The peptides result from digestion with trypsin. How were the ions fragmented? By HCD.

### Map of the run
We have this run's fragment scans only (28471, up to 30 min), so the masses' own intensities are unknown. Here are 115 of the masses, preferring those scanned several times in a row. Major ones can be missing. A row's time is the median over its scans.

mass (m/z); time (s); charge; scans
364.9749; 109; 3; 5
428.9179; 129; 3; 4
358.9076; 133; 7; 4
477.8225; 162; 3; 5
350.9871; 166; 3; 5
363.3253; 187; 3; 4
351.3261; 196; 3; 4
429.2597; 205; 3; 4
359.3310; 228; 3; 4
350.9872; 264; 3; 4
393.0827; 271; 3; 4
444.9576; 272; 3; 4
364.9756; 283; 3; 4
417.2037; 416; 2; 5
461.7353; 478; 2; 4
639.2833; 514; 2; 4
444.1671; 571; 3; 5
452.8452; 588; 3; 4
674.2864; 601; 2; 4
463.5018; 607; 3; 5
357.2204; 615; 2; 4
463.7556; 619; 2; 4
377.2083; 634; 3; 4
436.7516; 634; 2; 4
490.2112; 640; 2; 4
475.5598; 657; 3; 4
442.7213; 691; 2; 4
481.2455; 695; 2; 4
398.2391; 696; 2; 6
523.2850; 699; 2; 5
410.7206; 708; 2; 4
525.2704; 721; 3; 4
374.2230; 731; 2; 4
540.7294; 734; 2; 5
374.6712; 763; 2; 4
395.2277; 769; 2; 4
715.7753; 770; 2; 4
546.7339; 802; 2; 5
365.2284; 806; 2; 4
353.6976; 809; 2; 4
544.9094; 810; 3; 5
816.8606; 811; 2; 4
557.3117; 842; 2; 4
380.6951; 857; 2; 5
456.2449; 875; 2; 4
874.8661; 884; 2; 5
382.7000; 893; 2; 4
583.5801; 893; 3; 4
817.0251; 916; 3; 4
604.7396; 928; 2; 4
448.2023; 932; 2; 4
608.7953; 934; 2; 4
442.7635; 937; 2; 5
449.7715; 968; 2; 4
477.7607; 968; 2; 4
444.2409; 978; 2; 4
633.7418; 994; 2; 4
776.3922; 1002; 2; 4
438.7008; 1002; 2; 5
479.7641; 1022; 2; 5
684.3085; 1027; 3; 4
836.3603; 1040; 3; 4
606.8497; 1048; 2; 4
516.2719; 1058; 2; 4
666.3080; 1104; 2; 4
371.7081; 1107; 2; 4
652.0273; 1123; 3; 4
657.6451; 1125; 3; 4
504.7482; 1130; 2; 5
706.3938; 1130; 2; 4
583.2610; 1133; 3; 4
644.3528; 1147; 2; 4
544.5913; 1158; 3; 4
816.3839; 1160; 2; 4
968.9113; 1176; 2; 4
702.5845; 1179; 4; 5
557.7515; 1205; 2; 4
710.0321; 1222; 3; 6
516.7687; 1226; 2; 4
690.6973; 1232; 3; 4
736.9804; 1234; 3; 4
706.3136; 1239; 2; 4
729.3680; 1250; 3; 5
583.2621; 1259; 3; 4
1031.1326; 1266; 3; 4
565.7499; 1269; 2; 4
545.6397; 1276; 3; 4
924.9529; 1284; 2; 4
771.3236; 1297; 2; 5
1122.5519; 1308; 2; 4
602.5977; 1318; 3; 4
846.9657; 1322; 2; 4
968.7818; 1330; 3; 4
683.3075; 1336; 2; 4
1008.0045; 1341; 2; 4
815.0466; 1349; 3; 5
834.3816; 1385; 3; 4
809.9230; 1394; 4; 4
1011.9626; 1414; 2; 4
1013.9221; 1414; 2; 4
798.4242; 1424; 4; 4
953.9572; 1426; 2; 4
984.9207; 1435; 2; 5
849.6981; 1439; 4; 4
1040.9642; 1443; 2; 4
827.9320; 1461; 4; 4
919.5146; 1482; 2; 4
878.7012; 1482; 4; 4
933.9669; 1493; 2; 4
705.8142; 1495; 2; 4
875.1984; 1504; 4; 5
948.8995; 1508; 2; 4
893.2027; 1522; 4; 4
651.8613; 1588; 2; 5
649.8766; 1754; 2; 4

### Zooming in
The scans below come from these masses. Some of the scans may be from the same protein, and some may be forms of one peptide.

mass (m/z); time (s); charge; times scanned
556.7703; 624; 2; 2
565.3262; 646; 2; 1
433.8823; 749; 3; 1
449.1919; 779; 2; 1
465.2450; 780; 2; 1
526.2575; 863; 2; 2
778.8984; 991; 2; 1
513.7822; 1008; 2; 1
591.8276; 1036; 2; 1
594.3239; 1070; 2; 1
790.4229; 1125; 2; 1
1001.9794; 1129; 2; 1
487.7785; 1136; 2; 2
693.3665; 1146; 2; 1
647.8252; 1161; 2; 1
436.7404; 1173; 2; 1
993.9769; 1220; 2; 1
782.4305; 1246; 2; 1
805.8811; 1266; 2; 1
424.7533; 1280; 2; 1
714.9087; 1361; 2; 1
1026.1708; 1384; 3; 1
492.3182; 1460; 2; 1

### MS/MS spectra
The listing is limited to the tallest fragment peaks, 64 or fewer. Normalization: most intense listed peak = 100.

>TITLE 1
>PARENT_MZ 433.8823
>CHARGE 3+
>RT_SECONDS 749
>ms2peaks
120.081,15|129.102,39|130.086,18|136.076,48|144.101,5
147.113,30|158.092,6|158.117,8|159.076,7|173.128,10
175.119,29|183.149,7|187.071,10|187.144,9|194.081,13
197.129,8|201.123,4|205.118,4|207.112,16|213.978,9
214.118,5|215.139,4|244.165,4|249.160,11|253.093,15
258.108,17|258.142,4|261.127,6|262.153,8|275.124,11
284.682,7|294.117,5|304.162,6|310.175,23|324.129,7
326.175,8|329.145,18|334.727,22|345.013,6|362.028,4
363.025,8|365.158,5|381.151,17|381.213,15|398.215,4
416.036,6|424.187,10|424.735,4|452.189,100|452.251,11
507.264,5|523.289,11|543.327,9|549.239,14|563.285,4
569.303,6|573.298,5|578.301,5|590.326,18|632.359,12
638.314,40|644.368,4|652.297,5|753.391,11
Labelled peaks: y1-H2O = 129.102, y1-NH3 = 130.086, immonium Y = 136.076, y1 = 147.113, int. DA-CO = 159.076, int. DA = 187.071, int. AAA = 214.118, b2 = 253.093, int. DAA = 258.108, b6++ = 275.124, y2 = 310.175, b3 = 324.129, y10+++ = 326.175, int. DAAA = 329.145, b4 = 381.151, y3 = 381.213, b5 = 452.189, y4 = 452.251, y5 = 523.289, b6 = 549.239, y6 = 638.314
Rank 1: DHAGAPIDAAAYK
Confidence: secure

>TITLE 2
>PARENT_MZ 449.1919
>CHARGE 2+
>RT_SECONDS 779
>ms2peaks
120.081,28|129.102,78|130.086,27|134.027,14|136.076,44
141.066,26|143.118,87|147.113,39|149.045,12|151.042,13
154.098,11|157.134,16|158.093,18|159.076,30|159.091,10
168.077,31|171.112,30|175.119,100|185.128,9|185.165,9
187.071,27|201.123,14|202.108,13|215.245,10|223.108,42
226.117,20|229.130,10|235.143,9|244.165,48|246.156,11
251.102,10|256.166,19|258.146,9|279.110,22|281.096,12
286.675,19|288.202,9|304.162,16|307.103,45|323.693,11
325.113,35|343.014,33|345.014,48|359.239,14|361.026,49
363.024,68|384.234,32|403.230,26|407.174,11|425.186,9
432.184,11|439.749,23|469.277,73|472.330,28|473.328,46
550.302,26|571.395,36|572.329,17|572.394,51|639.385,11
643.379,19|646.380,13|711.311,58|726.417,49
Labelled peaks: immonium F = 120.081, y1-NH3 = 158.093, a2 = 159.076, y1 = 175.119, b2 = 187.071, y2 = 304.162, y3 = 403.230, y4 = 550.302, y5 = 711.311
Rank 1: GEC[+58.0055]FVER
Confidence: probable

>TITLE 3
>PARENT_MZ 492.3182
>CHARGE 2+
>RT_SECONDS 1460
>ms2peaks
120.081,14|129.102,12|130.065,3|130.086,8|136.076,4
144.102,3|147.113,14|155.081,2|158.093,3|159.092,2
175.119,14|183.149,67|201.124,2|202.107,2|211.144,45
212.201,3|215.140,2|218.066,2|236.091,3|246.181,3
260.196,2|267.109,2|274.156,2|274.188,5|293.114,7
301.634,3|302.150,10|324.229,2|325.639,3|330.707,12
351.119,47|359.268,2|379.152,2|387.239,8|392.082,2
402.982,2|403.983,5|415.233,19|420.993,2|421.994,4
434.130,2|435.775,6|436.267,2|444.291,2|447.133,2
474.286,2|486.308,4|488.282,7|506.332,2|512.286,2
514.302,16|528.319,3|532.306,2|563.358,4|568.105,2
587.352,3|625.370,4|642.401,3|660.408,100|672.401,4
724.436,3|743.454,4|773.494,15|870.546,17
Labelled peaks: immonium F = 120.081, y1-H2O = 129.102, y1-NH3 = 130.086, y1 = 147.113, int. PG = 155.081, a2 = 183.149, b2 = 211.144, y2 = 246.181, int. PGF = 302.150, b3 = 324.229, y6++ = 330.707, y3 = 359.268, int. LPGF = 415.233, y8++ = 435.775, y4 = 506.332, int. PLPGF = 512.286, int. PGFLV = 514.302, y5 = 563.358, b6 = 625.370, y6 = 660.408, y7 = 773.494, y8 = 870.546
Rank 1: IPLPGFLVK
Confidence: secure

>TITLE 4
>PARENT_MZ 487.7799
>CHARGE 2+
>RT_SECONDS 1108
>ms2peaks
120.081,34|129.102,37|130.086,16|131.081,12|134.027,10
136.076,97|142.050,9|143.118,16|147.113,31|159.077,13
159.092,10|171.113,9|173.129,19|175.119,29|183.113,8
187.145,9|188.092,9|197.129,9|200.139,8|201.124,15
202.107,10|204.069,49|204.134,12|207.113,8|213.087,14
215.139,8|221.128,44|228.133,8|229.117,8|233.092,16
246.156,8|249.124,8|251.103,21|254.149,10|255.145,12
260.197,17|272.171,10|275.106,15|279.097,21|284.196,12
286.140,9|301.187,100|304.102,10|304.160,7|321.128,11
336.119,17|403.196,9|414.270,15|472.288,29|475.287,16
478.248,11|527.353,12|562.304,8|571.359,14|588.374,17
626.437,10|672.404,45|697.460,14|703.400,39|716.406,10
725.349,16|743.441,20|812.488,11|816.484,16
Labelled peaks: y1-H2O = 129.102, y1-NH3 = 130.086, a2 = 131.081, y1 = 147.113, b2 = 159.077, b3-H2O = 254.149, y2 = 260.197, y4 = 475.287, y5 = 588.374, y6 = 703.400, y7 = 816.484
Rank 1: GTLDLTNLK
Confidence: secure

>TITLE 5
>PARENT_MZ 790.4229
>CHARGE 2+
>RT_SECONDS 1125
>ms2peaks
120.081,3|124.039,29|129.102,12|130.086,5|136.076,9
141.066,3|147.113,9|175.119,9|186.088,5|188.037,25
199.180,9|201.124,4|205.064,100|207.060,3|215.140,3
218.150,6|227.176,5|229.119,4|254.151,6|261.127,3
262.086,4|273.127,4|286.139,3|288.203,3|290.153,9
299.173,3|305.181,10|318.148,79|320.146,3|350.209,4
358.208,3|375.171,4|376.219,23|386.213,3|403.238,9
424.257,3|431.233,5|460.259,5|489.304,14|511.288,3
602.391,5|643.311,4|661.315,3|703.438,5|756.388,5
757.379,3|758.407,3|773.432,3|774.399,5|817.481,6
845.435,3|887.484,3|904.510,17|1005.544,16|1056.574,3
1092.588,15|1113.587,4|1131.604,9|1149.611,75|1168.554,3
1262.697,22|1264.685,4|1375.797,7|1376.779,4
Labelled peaks: y1-H2O = 129.102, y1-NH3 = 130.086, b2-CH4SO = 141.066, y1 = 147.113, int. LL-CO = 199.180, y2-NH3 = 201.124, b2 = 205.064, int. TL = 215.140, y2 = 218.150, int. LL = 227.176, b3-CH4SO = 254.151, int. M(+15.99)L = 261.127, a3 = 290.153, y3 = 305.181, b3 = 318.148, y4-H2O = 358.208, y4 = 376.219, a4 = 403.238, b5-CH4SO = 424.257, b4 = 431.233, y5 = 489.304, b6-CH4SO = 511.288, y6 = 602.391, y7 = 703.438, y8 = 817.481, y9-NH3 = 887.484, y9 = 904.510, y11 = 1092.588, y12-H2O = 1131.604, y12 = 1149.611, y13 = 1262.697
Rank 1: GM(+15.99)LLGSTSNTLIASAK
Confidence: secure

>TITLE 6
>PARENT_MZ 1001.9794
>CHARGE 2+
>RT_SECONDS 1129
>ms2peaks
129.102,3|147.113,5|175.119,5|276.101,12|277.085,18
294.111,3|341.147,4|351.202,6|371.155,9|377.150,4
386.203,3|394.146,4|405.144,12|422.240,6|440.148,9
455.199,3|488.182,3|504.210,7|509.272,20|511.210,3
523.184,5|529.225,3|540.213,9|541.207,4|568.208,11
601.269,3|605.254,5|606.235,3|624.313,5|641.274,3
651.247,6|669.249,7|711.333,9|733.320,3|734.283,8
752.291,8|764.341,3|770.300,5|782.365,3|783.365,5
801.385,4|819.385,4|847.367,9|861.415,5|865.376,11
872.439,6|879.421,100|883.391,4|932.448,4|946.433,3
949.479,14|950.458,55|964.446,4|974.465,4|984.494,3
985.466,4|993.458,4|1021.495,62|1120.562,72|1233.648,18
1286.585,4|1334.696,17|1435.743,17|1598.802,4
Labelled peaks: y1-H2O = 129.102, y1 = 147.113, b3 = 276.101, int. M(+15.99)E = 277.085, b4-CH4SO = 341.147, y3 = 351.202, int. PASD = 371.155, a4 = 377.150, b4 = 405.144, y4 = 422.240, int. M(+15.99)EY = 440.148, b5-CH4SO = 504.210, y5 = 509.272, int. PASDSA = 529.225, a5 = 540.213, b5 = 568.208, b6-CH4SO = 605.254, b6-H2O = 651.247, b6 = 669.249, y7 = 711.333, b7-H2O = 752.291, b7 = 770.300, y8 = 782.365, b8-CH4SO = 819.385, y9-H2O = 861.415, b8-H2O = 865.376, y9 = 879.421, b8 = 883.391, y10-H2O = 932.448, y10 = 950.458, b9-H2O = 964.446, parent-NH3++ = 993.458, y11 = 1021.495, y12 = 1120.562, y13 = 1233.648, y14 = 1334.696, y15 = 1435.743, y16 = 1598.802
Rank 1: GAM(+15.99)EYTTIVAAPASDSAGFK
Confidence: secure

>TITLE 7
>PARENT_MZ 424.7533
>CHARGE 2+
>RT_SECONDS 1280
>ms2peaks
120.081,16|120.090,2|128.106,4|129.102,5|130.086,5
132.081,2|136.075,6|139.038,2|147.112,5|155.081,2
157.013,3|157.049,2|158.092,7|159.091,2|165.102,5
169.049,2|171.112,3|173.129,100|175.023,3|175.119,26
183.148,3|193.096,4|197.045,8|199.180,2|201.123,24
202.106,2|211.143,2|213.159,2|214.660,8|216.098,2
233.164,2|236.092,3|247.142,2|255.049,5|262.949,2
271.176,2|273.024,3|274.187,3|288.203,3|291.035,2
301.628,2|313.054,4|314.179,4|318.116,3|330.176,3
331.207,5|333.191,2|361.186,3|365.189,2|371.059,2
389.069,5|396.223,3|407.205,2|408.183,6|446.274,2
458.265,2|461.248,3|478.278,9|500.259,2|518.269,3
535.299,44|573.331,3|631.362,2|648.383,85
Labelled peaks: immonium F = 120.081, y1-NH3 = 158.092, int. LG = 171.112, a2 = 173.129, y1 = 175.119, b2 = 201.123, y2 = 274.187, y3-NH3 = 314.179, y3 = 331.207, int. GFGV = 361.186, y4-NH3 = 461.248, y4 = 478.278, y5-NH3 = 518.269, y5 = 535.299, y6-NH3 = 631.362, y6 = 648.383
Rank 1: SILGFGVR
Confidence: probable

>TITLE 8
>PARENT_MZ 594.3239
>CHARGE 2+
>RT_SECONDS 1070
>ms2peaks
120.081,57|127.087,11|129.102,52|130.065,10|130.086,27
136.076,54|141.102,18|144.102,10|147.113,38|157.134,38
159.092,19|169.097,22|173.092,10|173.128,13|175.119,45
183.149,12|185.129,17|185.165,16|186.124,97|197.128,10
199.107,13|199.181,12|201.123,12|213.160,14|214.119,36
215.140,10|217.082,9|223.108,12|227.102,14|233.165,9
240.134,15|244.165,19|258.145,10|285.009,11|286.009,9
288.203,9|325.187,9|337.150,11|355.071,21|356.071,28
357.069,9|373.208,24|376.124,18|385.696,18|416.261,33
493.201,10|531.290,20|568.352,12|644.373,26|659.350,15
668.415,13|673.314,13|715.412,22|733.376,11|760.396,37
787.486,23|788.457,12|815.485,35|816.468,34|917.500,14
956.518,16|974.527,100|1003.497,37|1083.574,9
Labelled peaks: y1 = 175.119, a2 = 186.124, b2 = 214.119, int. VGT-H2O = 240.134, int. VGT = 258.145, y4 = 416.261, y5 = 531.290, y6 = 644.373, y7 = 715.412, y8 = 816.468, y9 = 917.500, b10 = 956.518, y10 = 974.527
Rank 1: NVGTTAIDALGR
Confidence: secure

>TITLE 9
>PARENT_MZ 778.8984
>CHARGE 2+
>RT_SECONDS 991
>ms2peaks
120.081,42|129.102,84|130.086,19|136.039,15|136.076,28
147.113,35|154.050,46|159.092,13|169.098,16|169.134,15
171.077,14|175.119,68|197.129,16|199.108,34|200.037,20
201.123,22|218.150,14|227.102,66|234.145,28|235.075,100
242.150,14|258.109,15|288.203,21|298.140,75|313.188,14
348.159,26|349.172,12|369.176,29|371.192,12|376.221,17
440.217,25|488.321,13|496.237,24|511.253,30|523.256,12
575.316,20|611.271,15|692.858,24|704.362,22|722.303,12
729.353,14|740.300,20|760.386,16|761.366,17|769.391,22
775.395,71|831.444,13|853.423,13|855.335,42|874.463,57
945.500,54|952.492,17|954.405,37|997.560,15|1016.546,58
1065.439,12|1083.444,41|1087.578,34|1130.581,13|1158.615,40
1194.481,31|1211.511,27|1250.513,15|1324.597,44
Labelled peaks: -
Rank 1: unassigned

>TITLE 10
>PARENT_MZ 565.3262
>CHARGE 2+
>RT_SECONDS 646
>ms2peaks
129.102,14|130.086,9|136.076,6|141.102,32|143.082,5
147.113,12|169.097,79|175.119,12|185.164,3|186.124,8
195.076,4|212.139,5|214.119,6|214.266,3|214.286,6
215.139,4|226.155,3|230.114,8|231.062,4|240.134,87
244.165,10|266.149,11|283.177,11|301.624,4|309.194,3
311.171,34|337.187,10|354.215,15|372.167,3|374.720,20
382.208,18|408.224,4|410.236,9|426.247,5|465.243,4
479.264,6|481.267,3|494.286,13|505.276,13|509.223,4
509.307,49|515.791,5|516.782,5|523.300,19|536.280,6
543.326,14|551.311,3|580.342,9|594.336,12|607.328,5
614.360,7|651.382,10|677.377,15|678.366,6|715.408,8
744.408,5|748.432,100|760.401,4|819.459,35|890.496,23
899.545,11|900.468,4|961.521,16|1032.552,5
Labelled peaks: y1-H2O = 129.102, y1-NH3 = 130.086, int. AP-CO = 141.102, b2 = 143.082, y1 = 147.113, int. AP = 169.097, a3 = 212.139, y2-H2O = 226.155, b3 = 240.134, y2 = 244.165, int. APP = 266.149, a4 = 283.177, b4 = 311.171, int. PAAP = 337.187, a5 = 354.215, y8++ = 374.720, b5 = 382.208, int. PAAPA = 408.224, y9++ = 410.236, b6 = 479.264, y11++ = 494.286, int. PAAPPA = 505.276, y5 = 509.307, y6 = 580.342, y7 = 651.382, y8 = 748.432, y9 = 819.459, y10 = 890.496
Rank 1: AAPAAPAAPPAPK
Confidence: probable

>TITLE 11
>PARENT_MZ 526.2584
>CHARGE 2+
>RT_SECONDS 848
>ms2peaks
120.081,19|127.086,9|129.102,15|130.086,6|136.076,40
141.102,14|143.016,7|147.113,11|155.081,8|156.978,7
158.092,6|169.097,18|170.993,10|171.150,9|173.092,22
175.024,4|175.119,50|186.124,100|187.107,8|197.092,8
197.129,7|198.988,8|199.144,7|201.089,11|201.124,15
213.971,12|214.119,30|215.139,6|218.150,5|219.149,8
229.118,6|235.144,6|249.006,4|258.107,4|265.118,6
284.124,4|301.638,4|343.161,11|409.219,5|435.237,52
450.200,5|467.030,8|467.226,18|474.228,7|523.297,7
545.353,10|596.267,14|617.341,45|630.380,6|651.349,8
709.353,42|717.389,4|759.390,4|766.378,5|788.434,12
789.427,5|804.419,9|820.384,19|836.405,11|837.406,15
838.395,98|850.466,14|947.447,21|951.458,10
Labelled peaks: immonium Y = 136.076, y1-NH3 = 158.092, y1 = 175.119, a2 = 186.124, b2-NH3 = 197.092, int. VE-CO = 201.124, b2 = 214.119, int. VE = 229.118, b3 = 343.161, y3-NH3 = 450.200, y3 = 467.226, y4 = 596.267, y5 = 709.353, y6-H2O = 820.384, y6 = 838.395
Rank 1: NVELEYER
Confidence: secure

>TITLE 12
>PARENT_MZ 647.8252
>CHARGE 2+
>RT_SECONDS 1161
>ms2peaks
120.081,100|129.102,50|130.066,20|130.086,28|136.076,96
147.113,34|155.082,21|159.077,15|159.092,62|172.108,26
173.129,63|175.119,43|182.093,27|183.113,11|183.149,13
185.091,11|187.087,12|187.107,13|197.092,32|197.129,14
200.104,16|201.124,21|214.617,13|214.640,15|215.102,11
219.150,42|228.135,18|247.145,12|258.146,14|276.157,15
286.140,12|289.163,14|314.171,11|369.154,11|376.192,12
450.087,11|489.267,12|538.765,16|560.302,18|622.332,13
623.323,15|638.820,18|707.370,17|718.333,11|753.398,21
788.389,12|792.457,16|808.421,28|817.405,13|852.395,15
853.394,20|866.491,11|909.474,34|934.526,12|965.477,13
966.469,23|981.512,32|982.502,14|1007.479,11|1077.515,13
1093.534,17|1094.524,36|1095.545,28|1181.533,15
Labelled peaks: immonium F = 120.081, y1-H2O = 129.102, y1-NH3 = 130.086, y1 = 147.113, immonium W = 159.092, a2 = 172.108, b2-H2O = 182.093, b2 = 200.104, y2-H2O = 258.146, y2 = 276.157, b3-NH3 = 369.154, y4 = 489.267, y5 = 560.302, parent-H2O++ = 638.820, y6 = 707.370, y7 = 808.421, y8 = 909.474, y9 = 1095.545
Rank 1: QAWTTFANVEK
Confidence: secure

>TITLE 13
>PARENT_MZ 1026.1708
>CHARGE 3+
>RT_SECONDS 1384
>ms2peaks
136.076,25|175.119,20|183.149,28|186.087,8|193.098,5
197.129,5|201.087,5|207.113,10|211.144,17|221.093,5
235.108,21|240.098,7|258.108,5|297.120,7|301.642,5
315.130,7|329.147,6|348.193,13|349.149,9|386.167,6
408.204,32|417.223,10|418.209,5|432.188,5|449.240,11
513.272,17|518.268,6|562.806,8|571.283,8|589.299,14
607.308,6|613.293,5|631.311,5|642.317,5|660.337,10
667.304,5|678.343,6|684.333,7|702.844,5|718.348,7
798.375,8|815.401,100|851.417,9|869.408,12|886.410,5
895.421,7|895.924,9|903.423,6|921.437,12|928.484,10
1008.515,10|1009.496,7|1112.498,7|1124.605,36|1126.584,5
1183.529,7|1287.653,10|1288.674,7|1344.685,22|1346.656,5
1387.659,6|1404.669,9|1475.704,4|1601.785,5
Labelled peaks: immonium Y = 136.076, y1 = 175.119, int. PL-CO = 183.149, int. AN = 186.087, int. GY-CO = 193.098, int. VP = 197.129, int. AE = 201.087, a2 = 207.113, int. PL = 211.144, int. GY = 221.093, b2 = 235.108, int. EQ-H2O = 240.098, int. EQ = 258.108, int. ANE-H2O = 297.120, int. ANE = 315.130, int. AEQ = 329.147, b3 = 348.193, int. QGY = 349.149, int. AANE = 386.167, y7++ = 408.204, y3 = 418.209, b4 = 449.240, y9++ = 513.272, b5-H2O = 518.268, y10++ = 562.806, b6-H2O = 589.299, b6 = 607.308, y5 = 631.311, b7-H2O = 660.337, b7 = 678.343, y6-H2O = 684.333, y7-NH3 = 798.375, y7 = 815.401, b9-H2O = 903.423, b9 = 921.437, y8 = 928.484, y9-NH3 = 1008.515, y10 = 1124.605, y11 = 1287.653, y12 = 1344.685, b14-NH3 = 1387.659, b14 = 1404.669, b15 = 1475.704, y14 = 1601.785
Rank 1: SFLTSAANEGQANLAEQGYVPLP(+15.99)ANVQDR
Confidence: uncertain

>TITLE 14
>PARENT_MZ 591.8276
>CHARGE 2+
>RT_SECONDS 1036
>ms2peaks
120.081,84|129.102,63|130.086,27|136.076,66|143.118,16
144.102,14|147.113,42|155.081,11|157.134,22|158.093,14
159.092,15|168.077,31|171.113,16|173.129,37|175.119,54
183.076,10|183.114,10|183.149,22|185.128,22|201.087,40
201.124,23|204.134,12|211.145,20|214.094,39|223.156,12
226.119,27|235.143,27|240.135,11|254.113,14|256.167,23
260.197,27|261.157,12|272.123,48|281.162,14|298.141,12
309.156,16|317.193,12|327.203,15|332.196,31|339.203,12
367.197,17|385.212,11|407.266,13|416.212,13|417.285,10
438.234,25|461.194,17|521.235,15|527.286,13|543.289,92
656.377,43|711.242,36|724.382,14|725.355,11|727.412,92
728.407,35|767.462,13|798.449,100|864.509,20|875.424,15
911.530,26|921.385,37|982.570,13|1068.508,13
Labelled peaks: y1-NH3 = 158.093, y1 = 175.119, b2-H2O = 183.076, b2 = 201.087, b3-H2O = 254.113, int. AAL = 256.167, b3 = 272.123, int. PEA = 298.141, y3 = 317.193, int. AALA = 327.203, b4-H2O = 367.197, b4 = 385.212, b5-H2O = 438.234, b6 = 527.286, y5 = 543.289, y6 = 656.377, y7 = 727.412, y8 = 798.449, y9 = 911.530, y10 = 982.570
Rank 1: EAALAAIPEAAR
Confidence: secure

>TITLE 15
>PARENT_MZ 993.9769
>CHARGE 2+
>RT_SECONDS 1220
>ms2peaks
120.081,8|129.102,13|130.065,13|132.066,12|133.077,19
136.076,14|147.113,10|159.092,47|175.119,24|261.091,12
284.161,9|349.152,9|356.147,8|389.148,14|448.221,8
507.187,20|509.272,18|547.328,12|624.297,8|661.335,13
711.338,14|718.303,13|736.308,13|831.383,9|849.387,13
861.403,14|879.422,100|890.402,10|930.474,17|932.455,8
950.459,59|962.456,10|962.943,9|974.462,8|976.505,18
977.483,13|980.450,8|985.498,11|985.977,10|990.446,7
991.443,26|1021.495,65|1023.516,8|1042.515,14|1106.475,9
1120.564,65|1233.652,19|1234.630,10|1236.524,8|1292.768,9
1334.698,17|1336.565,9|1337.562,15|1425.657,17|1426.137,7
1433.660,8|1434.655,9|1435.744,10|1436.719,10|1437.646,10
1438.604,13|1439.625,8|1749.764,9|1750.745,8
Against scan 6, the neutral mass is about 16.01 Da lighter. The peaks in common include that scan's y7, y9, y10, y11, y12, y13, y14 and y15. Shifted by that mass: scan 6's b4 to 389.148.
Labelled peaks: immonium F = 120.081, y1-H2O = 129.102, immonium Y = 136.076, y1 = 147.113, int. ME = 261.091, b4 = 389.148, y5 = 509.272, y6 = 624.297, y7 = 711.338, b8-H2O = 849.387, y9-H2O = 861.403, y9 = 879.422, y10-H2O = 932.455, y10 = 950.459, y11 = 1021.495, y12 = 1120.564, y13 = 1233.652, y14 = 1334.698, y15 = 1435.744
Rank 1: GAMEYTTIVAAPASDSAGFK
Confidence: secure

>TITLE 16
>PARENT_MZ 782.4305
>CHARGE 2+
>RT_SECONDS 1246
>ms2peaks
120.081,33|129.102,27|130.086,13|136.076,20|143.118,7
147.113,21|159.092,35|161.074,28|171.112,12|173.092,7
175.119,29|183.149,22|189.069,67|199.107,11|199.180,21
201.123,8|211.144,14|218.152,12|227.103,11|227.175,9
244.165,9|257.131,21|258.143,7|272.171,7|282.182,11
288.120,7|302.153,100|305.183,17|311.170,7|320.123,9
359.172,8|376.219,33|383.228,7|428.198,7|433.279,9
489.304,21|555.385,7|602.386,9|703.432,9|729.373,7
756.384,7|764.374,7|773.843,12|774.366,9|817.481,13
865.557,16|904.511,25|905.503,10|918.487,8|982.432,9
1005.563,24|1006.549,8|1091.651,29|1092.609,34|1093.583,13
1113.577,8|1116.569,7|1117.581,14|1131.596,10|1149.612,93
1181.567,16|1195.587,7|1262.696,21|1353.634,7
Compared with scan 5, this peptide measures about 15.98 Da lighter. The peaks in common include that scan's y4, y5, y6, y7, y8, y9, y12 and y13.
Labelled peaks: y1-H2O = 129.102, y1-NH3 = 130.086, int. LG-CO = 143.118, y1 = 147.113, a2 = 161.074, int. LG = 171.112, b2 = 189.069, int. LL-CO = 199.180, y2-NH3 = 201.123, y2 = 218.152, int. LL = 227.175, int. LGS = 258.143, b3 = 302.153, y3 = 305.183, y4 = 376.219, y5 = 489.304, y6 = 602.386, y7 = 703.432, y8 = 817.481, y9 = 904.511, y10 = 1005.563, y12-H2O = 1131.596, y12 = 1149.612, y13 = 1262.696
Rank 1: GMLLGSTSNTLIASAK
Confidence: probable

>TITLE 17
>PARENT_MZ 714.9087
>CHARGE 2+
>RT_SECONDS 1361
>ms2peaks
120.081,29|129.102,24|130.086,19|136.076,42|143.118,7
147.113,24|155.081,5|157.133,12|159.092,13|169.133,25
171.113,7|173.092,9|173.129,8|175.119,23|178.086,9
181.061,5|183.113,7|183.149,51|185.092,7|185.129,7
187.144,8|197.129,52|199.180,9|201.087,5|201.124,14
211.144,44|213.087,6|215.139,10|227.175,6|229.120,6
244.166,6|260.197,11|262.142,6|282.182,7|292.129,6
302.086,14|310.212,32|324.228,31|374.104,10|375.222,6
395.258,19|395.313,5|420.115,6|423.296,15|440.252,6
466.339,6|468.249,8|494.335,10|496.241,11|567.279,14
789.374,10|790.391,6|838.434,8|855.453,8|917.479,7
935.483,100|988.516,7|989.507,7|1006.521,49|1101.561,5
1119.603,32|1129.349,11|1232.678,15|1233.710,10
Labelled peaks: immonium F = 120.081, y1-H2O = 129.102, y1-NH3 = 130.086, y1 = 147.113, int. PG = 155.081, int. IA-CO = 157.133, a2 = 169.133, int. PI-CO = 183.149, int. IA = 185.129, int. TI-CO = 187.144, b2 = 197.129, int. II-CO = 199.180, int. PI = 211.144, int. TI = 215.139, int. II = 227.175, y2 = 262.142, int. IAP = 282.182, b3 = 310.212, int. PII = 324.228, b4 = 423.296, int. PGTIA = 440.252, a5 = 466.339, y9++ = 468.249, b5 = 494.335, y4 = 496.241, y5 = 567.279, y8 = 838.434, y9-H2O = 917.479, y9 = 935.483, y10-H2O = 988.516, y10-NH3 = 989.507, y10 = 1006.521, y11 = 1119.603, y12 = 1232.678
Rank 1: VPIIAPGTIASFDK
Confidence: secure

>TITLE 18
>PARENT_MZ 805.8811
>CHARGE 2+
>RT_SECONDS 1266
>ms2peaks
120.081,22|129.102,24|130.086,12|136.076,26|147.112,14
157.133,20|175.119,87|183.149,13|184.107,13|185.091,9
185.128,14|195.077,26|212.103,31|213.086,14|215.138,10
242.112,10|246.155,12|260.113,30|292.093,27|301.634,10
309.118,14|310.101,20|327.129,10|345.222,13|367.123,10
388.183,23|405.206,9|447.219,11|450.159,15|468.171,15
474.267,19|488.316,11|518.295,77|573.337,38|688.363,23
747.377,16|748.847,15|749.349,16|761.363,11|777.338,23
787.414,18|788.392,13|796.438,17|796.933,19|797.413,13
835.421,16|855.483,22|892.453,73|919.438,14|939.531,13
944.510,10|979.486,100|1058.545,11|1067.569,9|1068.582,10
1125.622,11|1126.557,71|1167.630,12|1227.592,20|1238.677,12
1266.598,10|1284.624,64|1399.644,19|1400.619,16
Labelled peaks: immonium F = 120.081, y1 = 175.119, a2 = 184.107, int. PD-CO = 185.091, b2-NH3 = 195.077, b2 = 212.103, int. PD = 213.086, y2 = 246.155, b3-H2O = 309.118, b3-NH3 = 310.101, b3 = 327.129, y3 = 345.222, b4-NH3 = 367.123, b5-NH3 = 468.171, y4 = 474.267, y5 = 573.337, y6 = 688.363, y14++ = 748.847, y14++ isotope = 749.349, y7 = 835.421, y8 = 892.453, y9 = 979.486, y10 = 1126.557, y11 = 1227.592, y12-H2O = 1266.598, y12 = 1284.624, y13 = 1399.644
Rank 1: NPDGTFSGFDVEVAR
Confidence: probable

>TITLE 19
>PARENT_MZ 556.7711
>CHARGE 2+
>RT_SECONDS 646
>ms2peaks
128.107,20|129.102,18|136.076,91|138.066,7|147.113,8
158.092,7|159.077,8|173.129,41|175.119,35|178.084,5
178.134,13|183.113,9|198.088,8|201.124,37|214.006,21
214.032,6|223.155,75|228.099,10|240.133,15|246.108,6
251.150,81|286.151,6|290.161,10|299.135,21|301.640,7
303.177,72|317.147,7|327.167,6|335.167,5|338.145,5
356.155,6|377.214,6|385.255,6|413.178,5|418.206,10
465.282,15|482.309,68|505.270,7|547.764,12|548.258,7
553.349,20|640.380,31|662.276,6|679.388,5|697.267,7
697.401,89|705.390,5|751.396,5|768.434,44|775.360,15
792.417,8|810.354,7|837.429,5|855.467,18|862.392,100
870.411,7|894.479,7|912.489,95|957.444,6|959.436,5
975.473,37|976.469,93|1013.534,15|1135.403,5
Labelled peaks: y1-NH3 = 158.092, y1 = 175.119, a2 = 223.155, b2 = 251.150, y2-NH3 = 286.151, y2 = 303.177, y3 = 418.206, parent-H2O++ = 547.764, parent-NH3++ = 548.258, y5 = 662.276, y6 = 775.360, b7 = 810.354, y7 = 862.392, y8 = 975.473
Rank 1: HLSLEDDQR
Confidence: secure
Probably co-isolated: VTGSAGSAPPLR (2+, m/z 556.81): b2 = 201.124, y3 = 385.255, y4 = 482.309, y5 = 553.349, y6 = 640.380, y7 = 697.401, y8 = 768.434, y9 = 855.467, y10 = 912.489, y11 = 1013.534

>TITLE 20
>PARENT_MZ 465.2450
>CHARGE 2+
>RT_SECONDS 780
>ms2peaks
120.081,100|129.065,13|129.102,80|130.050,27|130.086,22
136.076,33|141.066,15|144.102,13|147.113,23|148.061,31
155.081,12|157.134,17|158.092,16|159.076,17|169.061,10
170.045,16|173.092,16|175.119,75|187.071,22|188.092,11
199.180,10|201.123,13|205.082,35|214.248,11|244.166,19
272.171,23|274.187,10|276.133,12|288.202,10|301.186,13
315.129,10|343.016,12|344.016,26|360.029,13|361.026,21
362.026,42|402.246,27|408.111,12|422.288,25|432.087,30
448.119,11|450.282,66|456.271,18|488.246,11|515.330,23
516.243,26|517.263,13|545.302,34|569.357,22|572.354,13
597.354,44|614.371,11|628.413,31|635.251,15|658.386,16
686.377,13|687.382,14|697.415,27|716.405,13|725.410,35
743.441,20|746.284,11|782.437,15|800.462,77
Labelled peaks: immonium F = 120.081, y1-H2O = 130.050, y1 = 148.061, y2-H2O = 187.071, y2 = 205.082, y3-H2O = 315.129, a4 = 422.288, b4 = 450.282, a5 = 569.357, b5 = 597.354, a6 = 697.415, b6 = 725.410, b7 = 782.437
Rank 1: RPPVFQGE
Confidence: uncertain
Probably co-isolated: KGDLLLNR (2+, m/z 464.78): y1 = 175.119, y3 = 402.246, y4 = 515.330, y5 = 628.413, y6 = 743.441, y7 = 800.462

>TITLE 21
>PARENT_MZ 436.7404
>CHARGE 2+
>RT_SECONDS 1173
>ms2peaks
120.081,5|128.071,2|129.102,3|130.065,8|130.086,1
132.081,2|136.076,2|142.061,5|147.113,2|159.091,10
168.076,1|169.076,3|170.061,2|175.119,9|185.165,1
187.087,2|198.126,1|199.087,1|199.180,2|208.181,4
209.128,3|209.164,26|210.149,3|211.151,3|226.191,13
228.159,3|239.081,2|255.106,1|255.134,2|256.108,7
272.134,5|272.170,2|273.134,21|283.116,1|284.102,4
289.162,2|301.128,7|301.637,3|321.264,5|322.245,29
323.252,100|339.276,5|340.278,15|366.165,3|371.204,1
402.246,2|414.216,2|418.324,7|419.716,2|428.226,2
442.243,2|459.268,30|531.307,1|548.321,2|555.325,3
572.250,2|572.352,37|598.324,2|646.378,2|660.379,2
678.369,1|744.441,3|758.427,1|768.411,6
Labelled peaks: immonium W = 159.091, y1 = 175.119, y2-NH3 = 272.134, a2 = 273.134, b2-H2O = 283.116, b2-NH3 = 284.102, y2 = 289.162, b2 = 301.128, y6-NH3++ = 371.204, y3 = 402.246, b3 = 414.216, parent-NH3++ = 428.226, y4-NH3 = 442.243, y4 = 459.268, y5-NH3 = 555.325, y5 = 572.352, y6 = 758.427
Rank 1: NWLGLNR
Confidence: secure

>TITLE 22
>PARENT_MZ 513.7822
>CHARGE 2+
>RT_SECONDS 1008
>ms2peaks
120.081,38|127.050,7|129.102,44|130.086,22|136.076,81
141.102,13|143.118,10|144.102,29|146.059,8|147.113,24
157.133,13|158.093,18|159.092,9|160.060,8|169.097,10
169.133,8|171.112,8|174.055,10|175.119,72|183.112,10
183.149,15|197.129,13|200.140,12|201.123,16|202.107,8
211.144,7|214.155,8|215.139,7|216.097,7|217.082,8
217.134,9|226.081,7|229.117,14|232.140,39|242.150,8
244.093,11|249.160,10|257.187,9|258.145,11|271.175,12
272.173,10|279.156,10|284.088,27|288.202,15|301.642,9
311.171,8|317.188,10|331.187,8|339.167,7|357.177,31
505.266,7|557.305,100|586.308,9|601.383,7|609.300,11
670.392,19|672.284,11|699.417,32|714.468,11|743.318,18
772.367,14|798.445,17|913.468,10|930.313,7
Labelled peaks: y1-NH3 = 158.093, y1 = 175.119, a2 = 201.123, b2 = 229.117, y2 = 232.140, y5++ = 279.156, b3-H2O = 339.167, b3 = 357.177, parent-NH3++ = 505.266, y5 = 557.305, y6 = 670.392, y7 = 798.445, y8 = 913.468
Rank 1: LDQLPLDGR
Confidence: secure

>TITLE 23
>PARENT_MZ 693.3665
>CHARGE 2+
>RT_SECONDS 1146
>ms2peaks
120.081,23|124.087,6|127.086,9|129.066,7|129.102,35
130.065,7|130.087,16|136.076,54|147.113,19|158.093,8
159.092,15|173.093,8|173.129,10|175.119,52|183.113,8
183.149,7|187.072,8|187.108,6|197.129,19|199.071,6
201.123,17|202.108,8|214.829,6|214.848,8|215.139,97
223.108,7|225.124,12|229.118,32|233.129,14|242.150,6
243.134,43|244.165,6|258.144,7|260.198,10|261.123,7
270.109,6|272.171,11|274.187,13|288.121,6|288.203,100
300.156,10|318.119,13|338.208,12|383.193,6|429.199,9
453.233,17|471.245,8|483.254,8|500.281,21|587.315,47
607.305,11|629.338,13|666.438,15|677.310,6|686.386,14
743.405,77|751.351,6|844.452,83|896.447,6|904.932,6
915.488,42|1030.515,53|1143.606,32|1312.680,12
Labelled peaks: y1-NH3 = 158.093, int. AT = 173.093, y1 = 175.119, int. DA = 187.072, int. VS = 187.108, int. LD-CO = 201.123, a2 = 215.139, b2-H2O = 225.124, int. LD = 229.118, b2 = 243.134, int. TGV = 258.144, int. DAT-H2O = 270.109, int. DAT = 288.121, y2 = 288.203, int. LDA = 300.156, b3-H2O = 338.208, b4-H2O = 453.233, b4 = 471.245, y4-NH3 = 483.254, y4 = 500.281, y5 = 587.315, y6 = 686.386, y7 = 743.405, y8 = 844.452, y9 = 915.488, y10 = 1030.515, y11 = 1143.606
Rank 1: EILDATGVSPDLR
Confidence: secure

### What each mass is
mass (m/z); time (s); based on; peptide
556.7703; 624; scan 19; HLSLEDDQR
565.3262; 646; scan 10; AAPAAPAAPPAPK
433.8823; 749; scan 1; DHAGAPIDAAAYK
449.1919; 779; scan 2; GEC[+58.0055]FVER
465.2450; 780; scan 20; RPPVFQGE (uncertain)
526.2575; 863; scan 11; NVELEYER
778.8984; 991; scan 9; no label
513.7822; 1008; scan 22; LDQLPLDGR
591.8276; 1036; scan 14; EAALAAIPEAAR
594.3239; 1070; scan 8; NVGTTAIDALGR
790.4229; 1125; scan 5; GM(+15.99)LLGSTSNTLIASAK
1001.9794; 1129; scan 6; GAM(+15.99)EYTTIVAAPASDSAGFK
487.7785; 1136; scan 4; GTLDLTNLK
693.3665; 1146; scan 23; EILDATGVSPDLR
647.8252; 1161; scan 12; QAWTTFANVEK
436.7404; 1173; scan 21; NWLGLNR
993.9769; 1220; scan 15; GAMEYTTIVAAPASDSAGFK
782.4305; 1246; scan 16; GMLLGSTSNTLIASAK
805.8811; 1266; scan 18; NPDGTFSGFDVEVAR
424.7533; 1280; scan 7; SILGFGVR
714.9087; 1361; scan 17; VPIIAPGTIASFDK
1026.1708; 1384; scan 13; SFLTSAANEGQANLAEQGYVPLP(+15.99)ANVQDR (uncertain)
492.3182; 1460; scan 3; IPLPGFLVK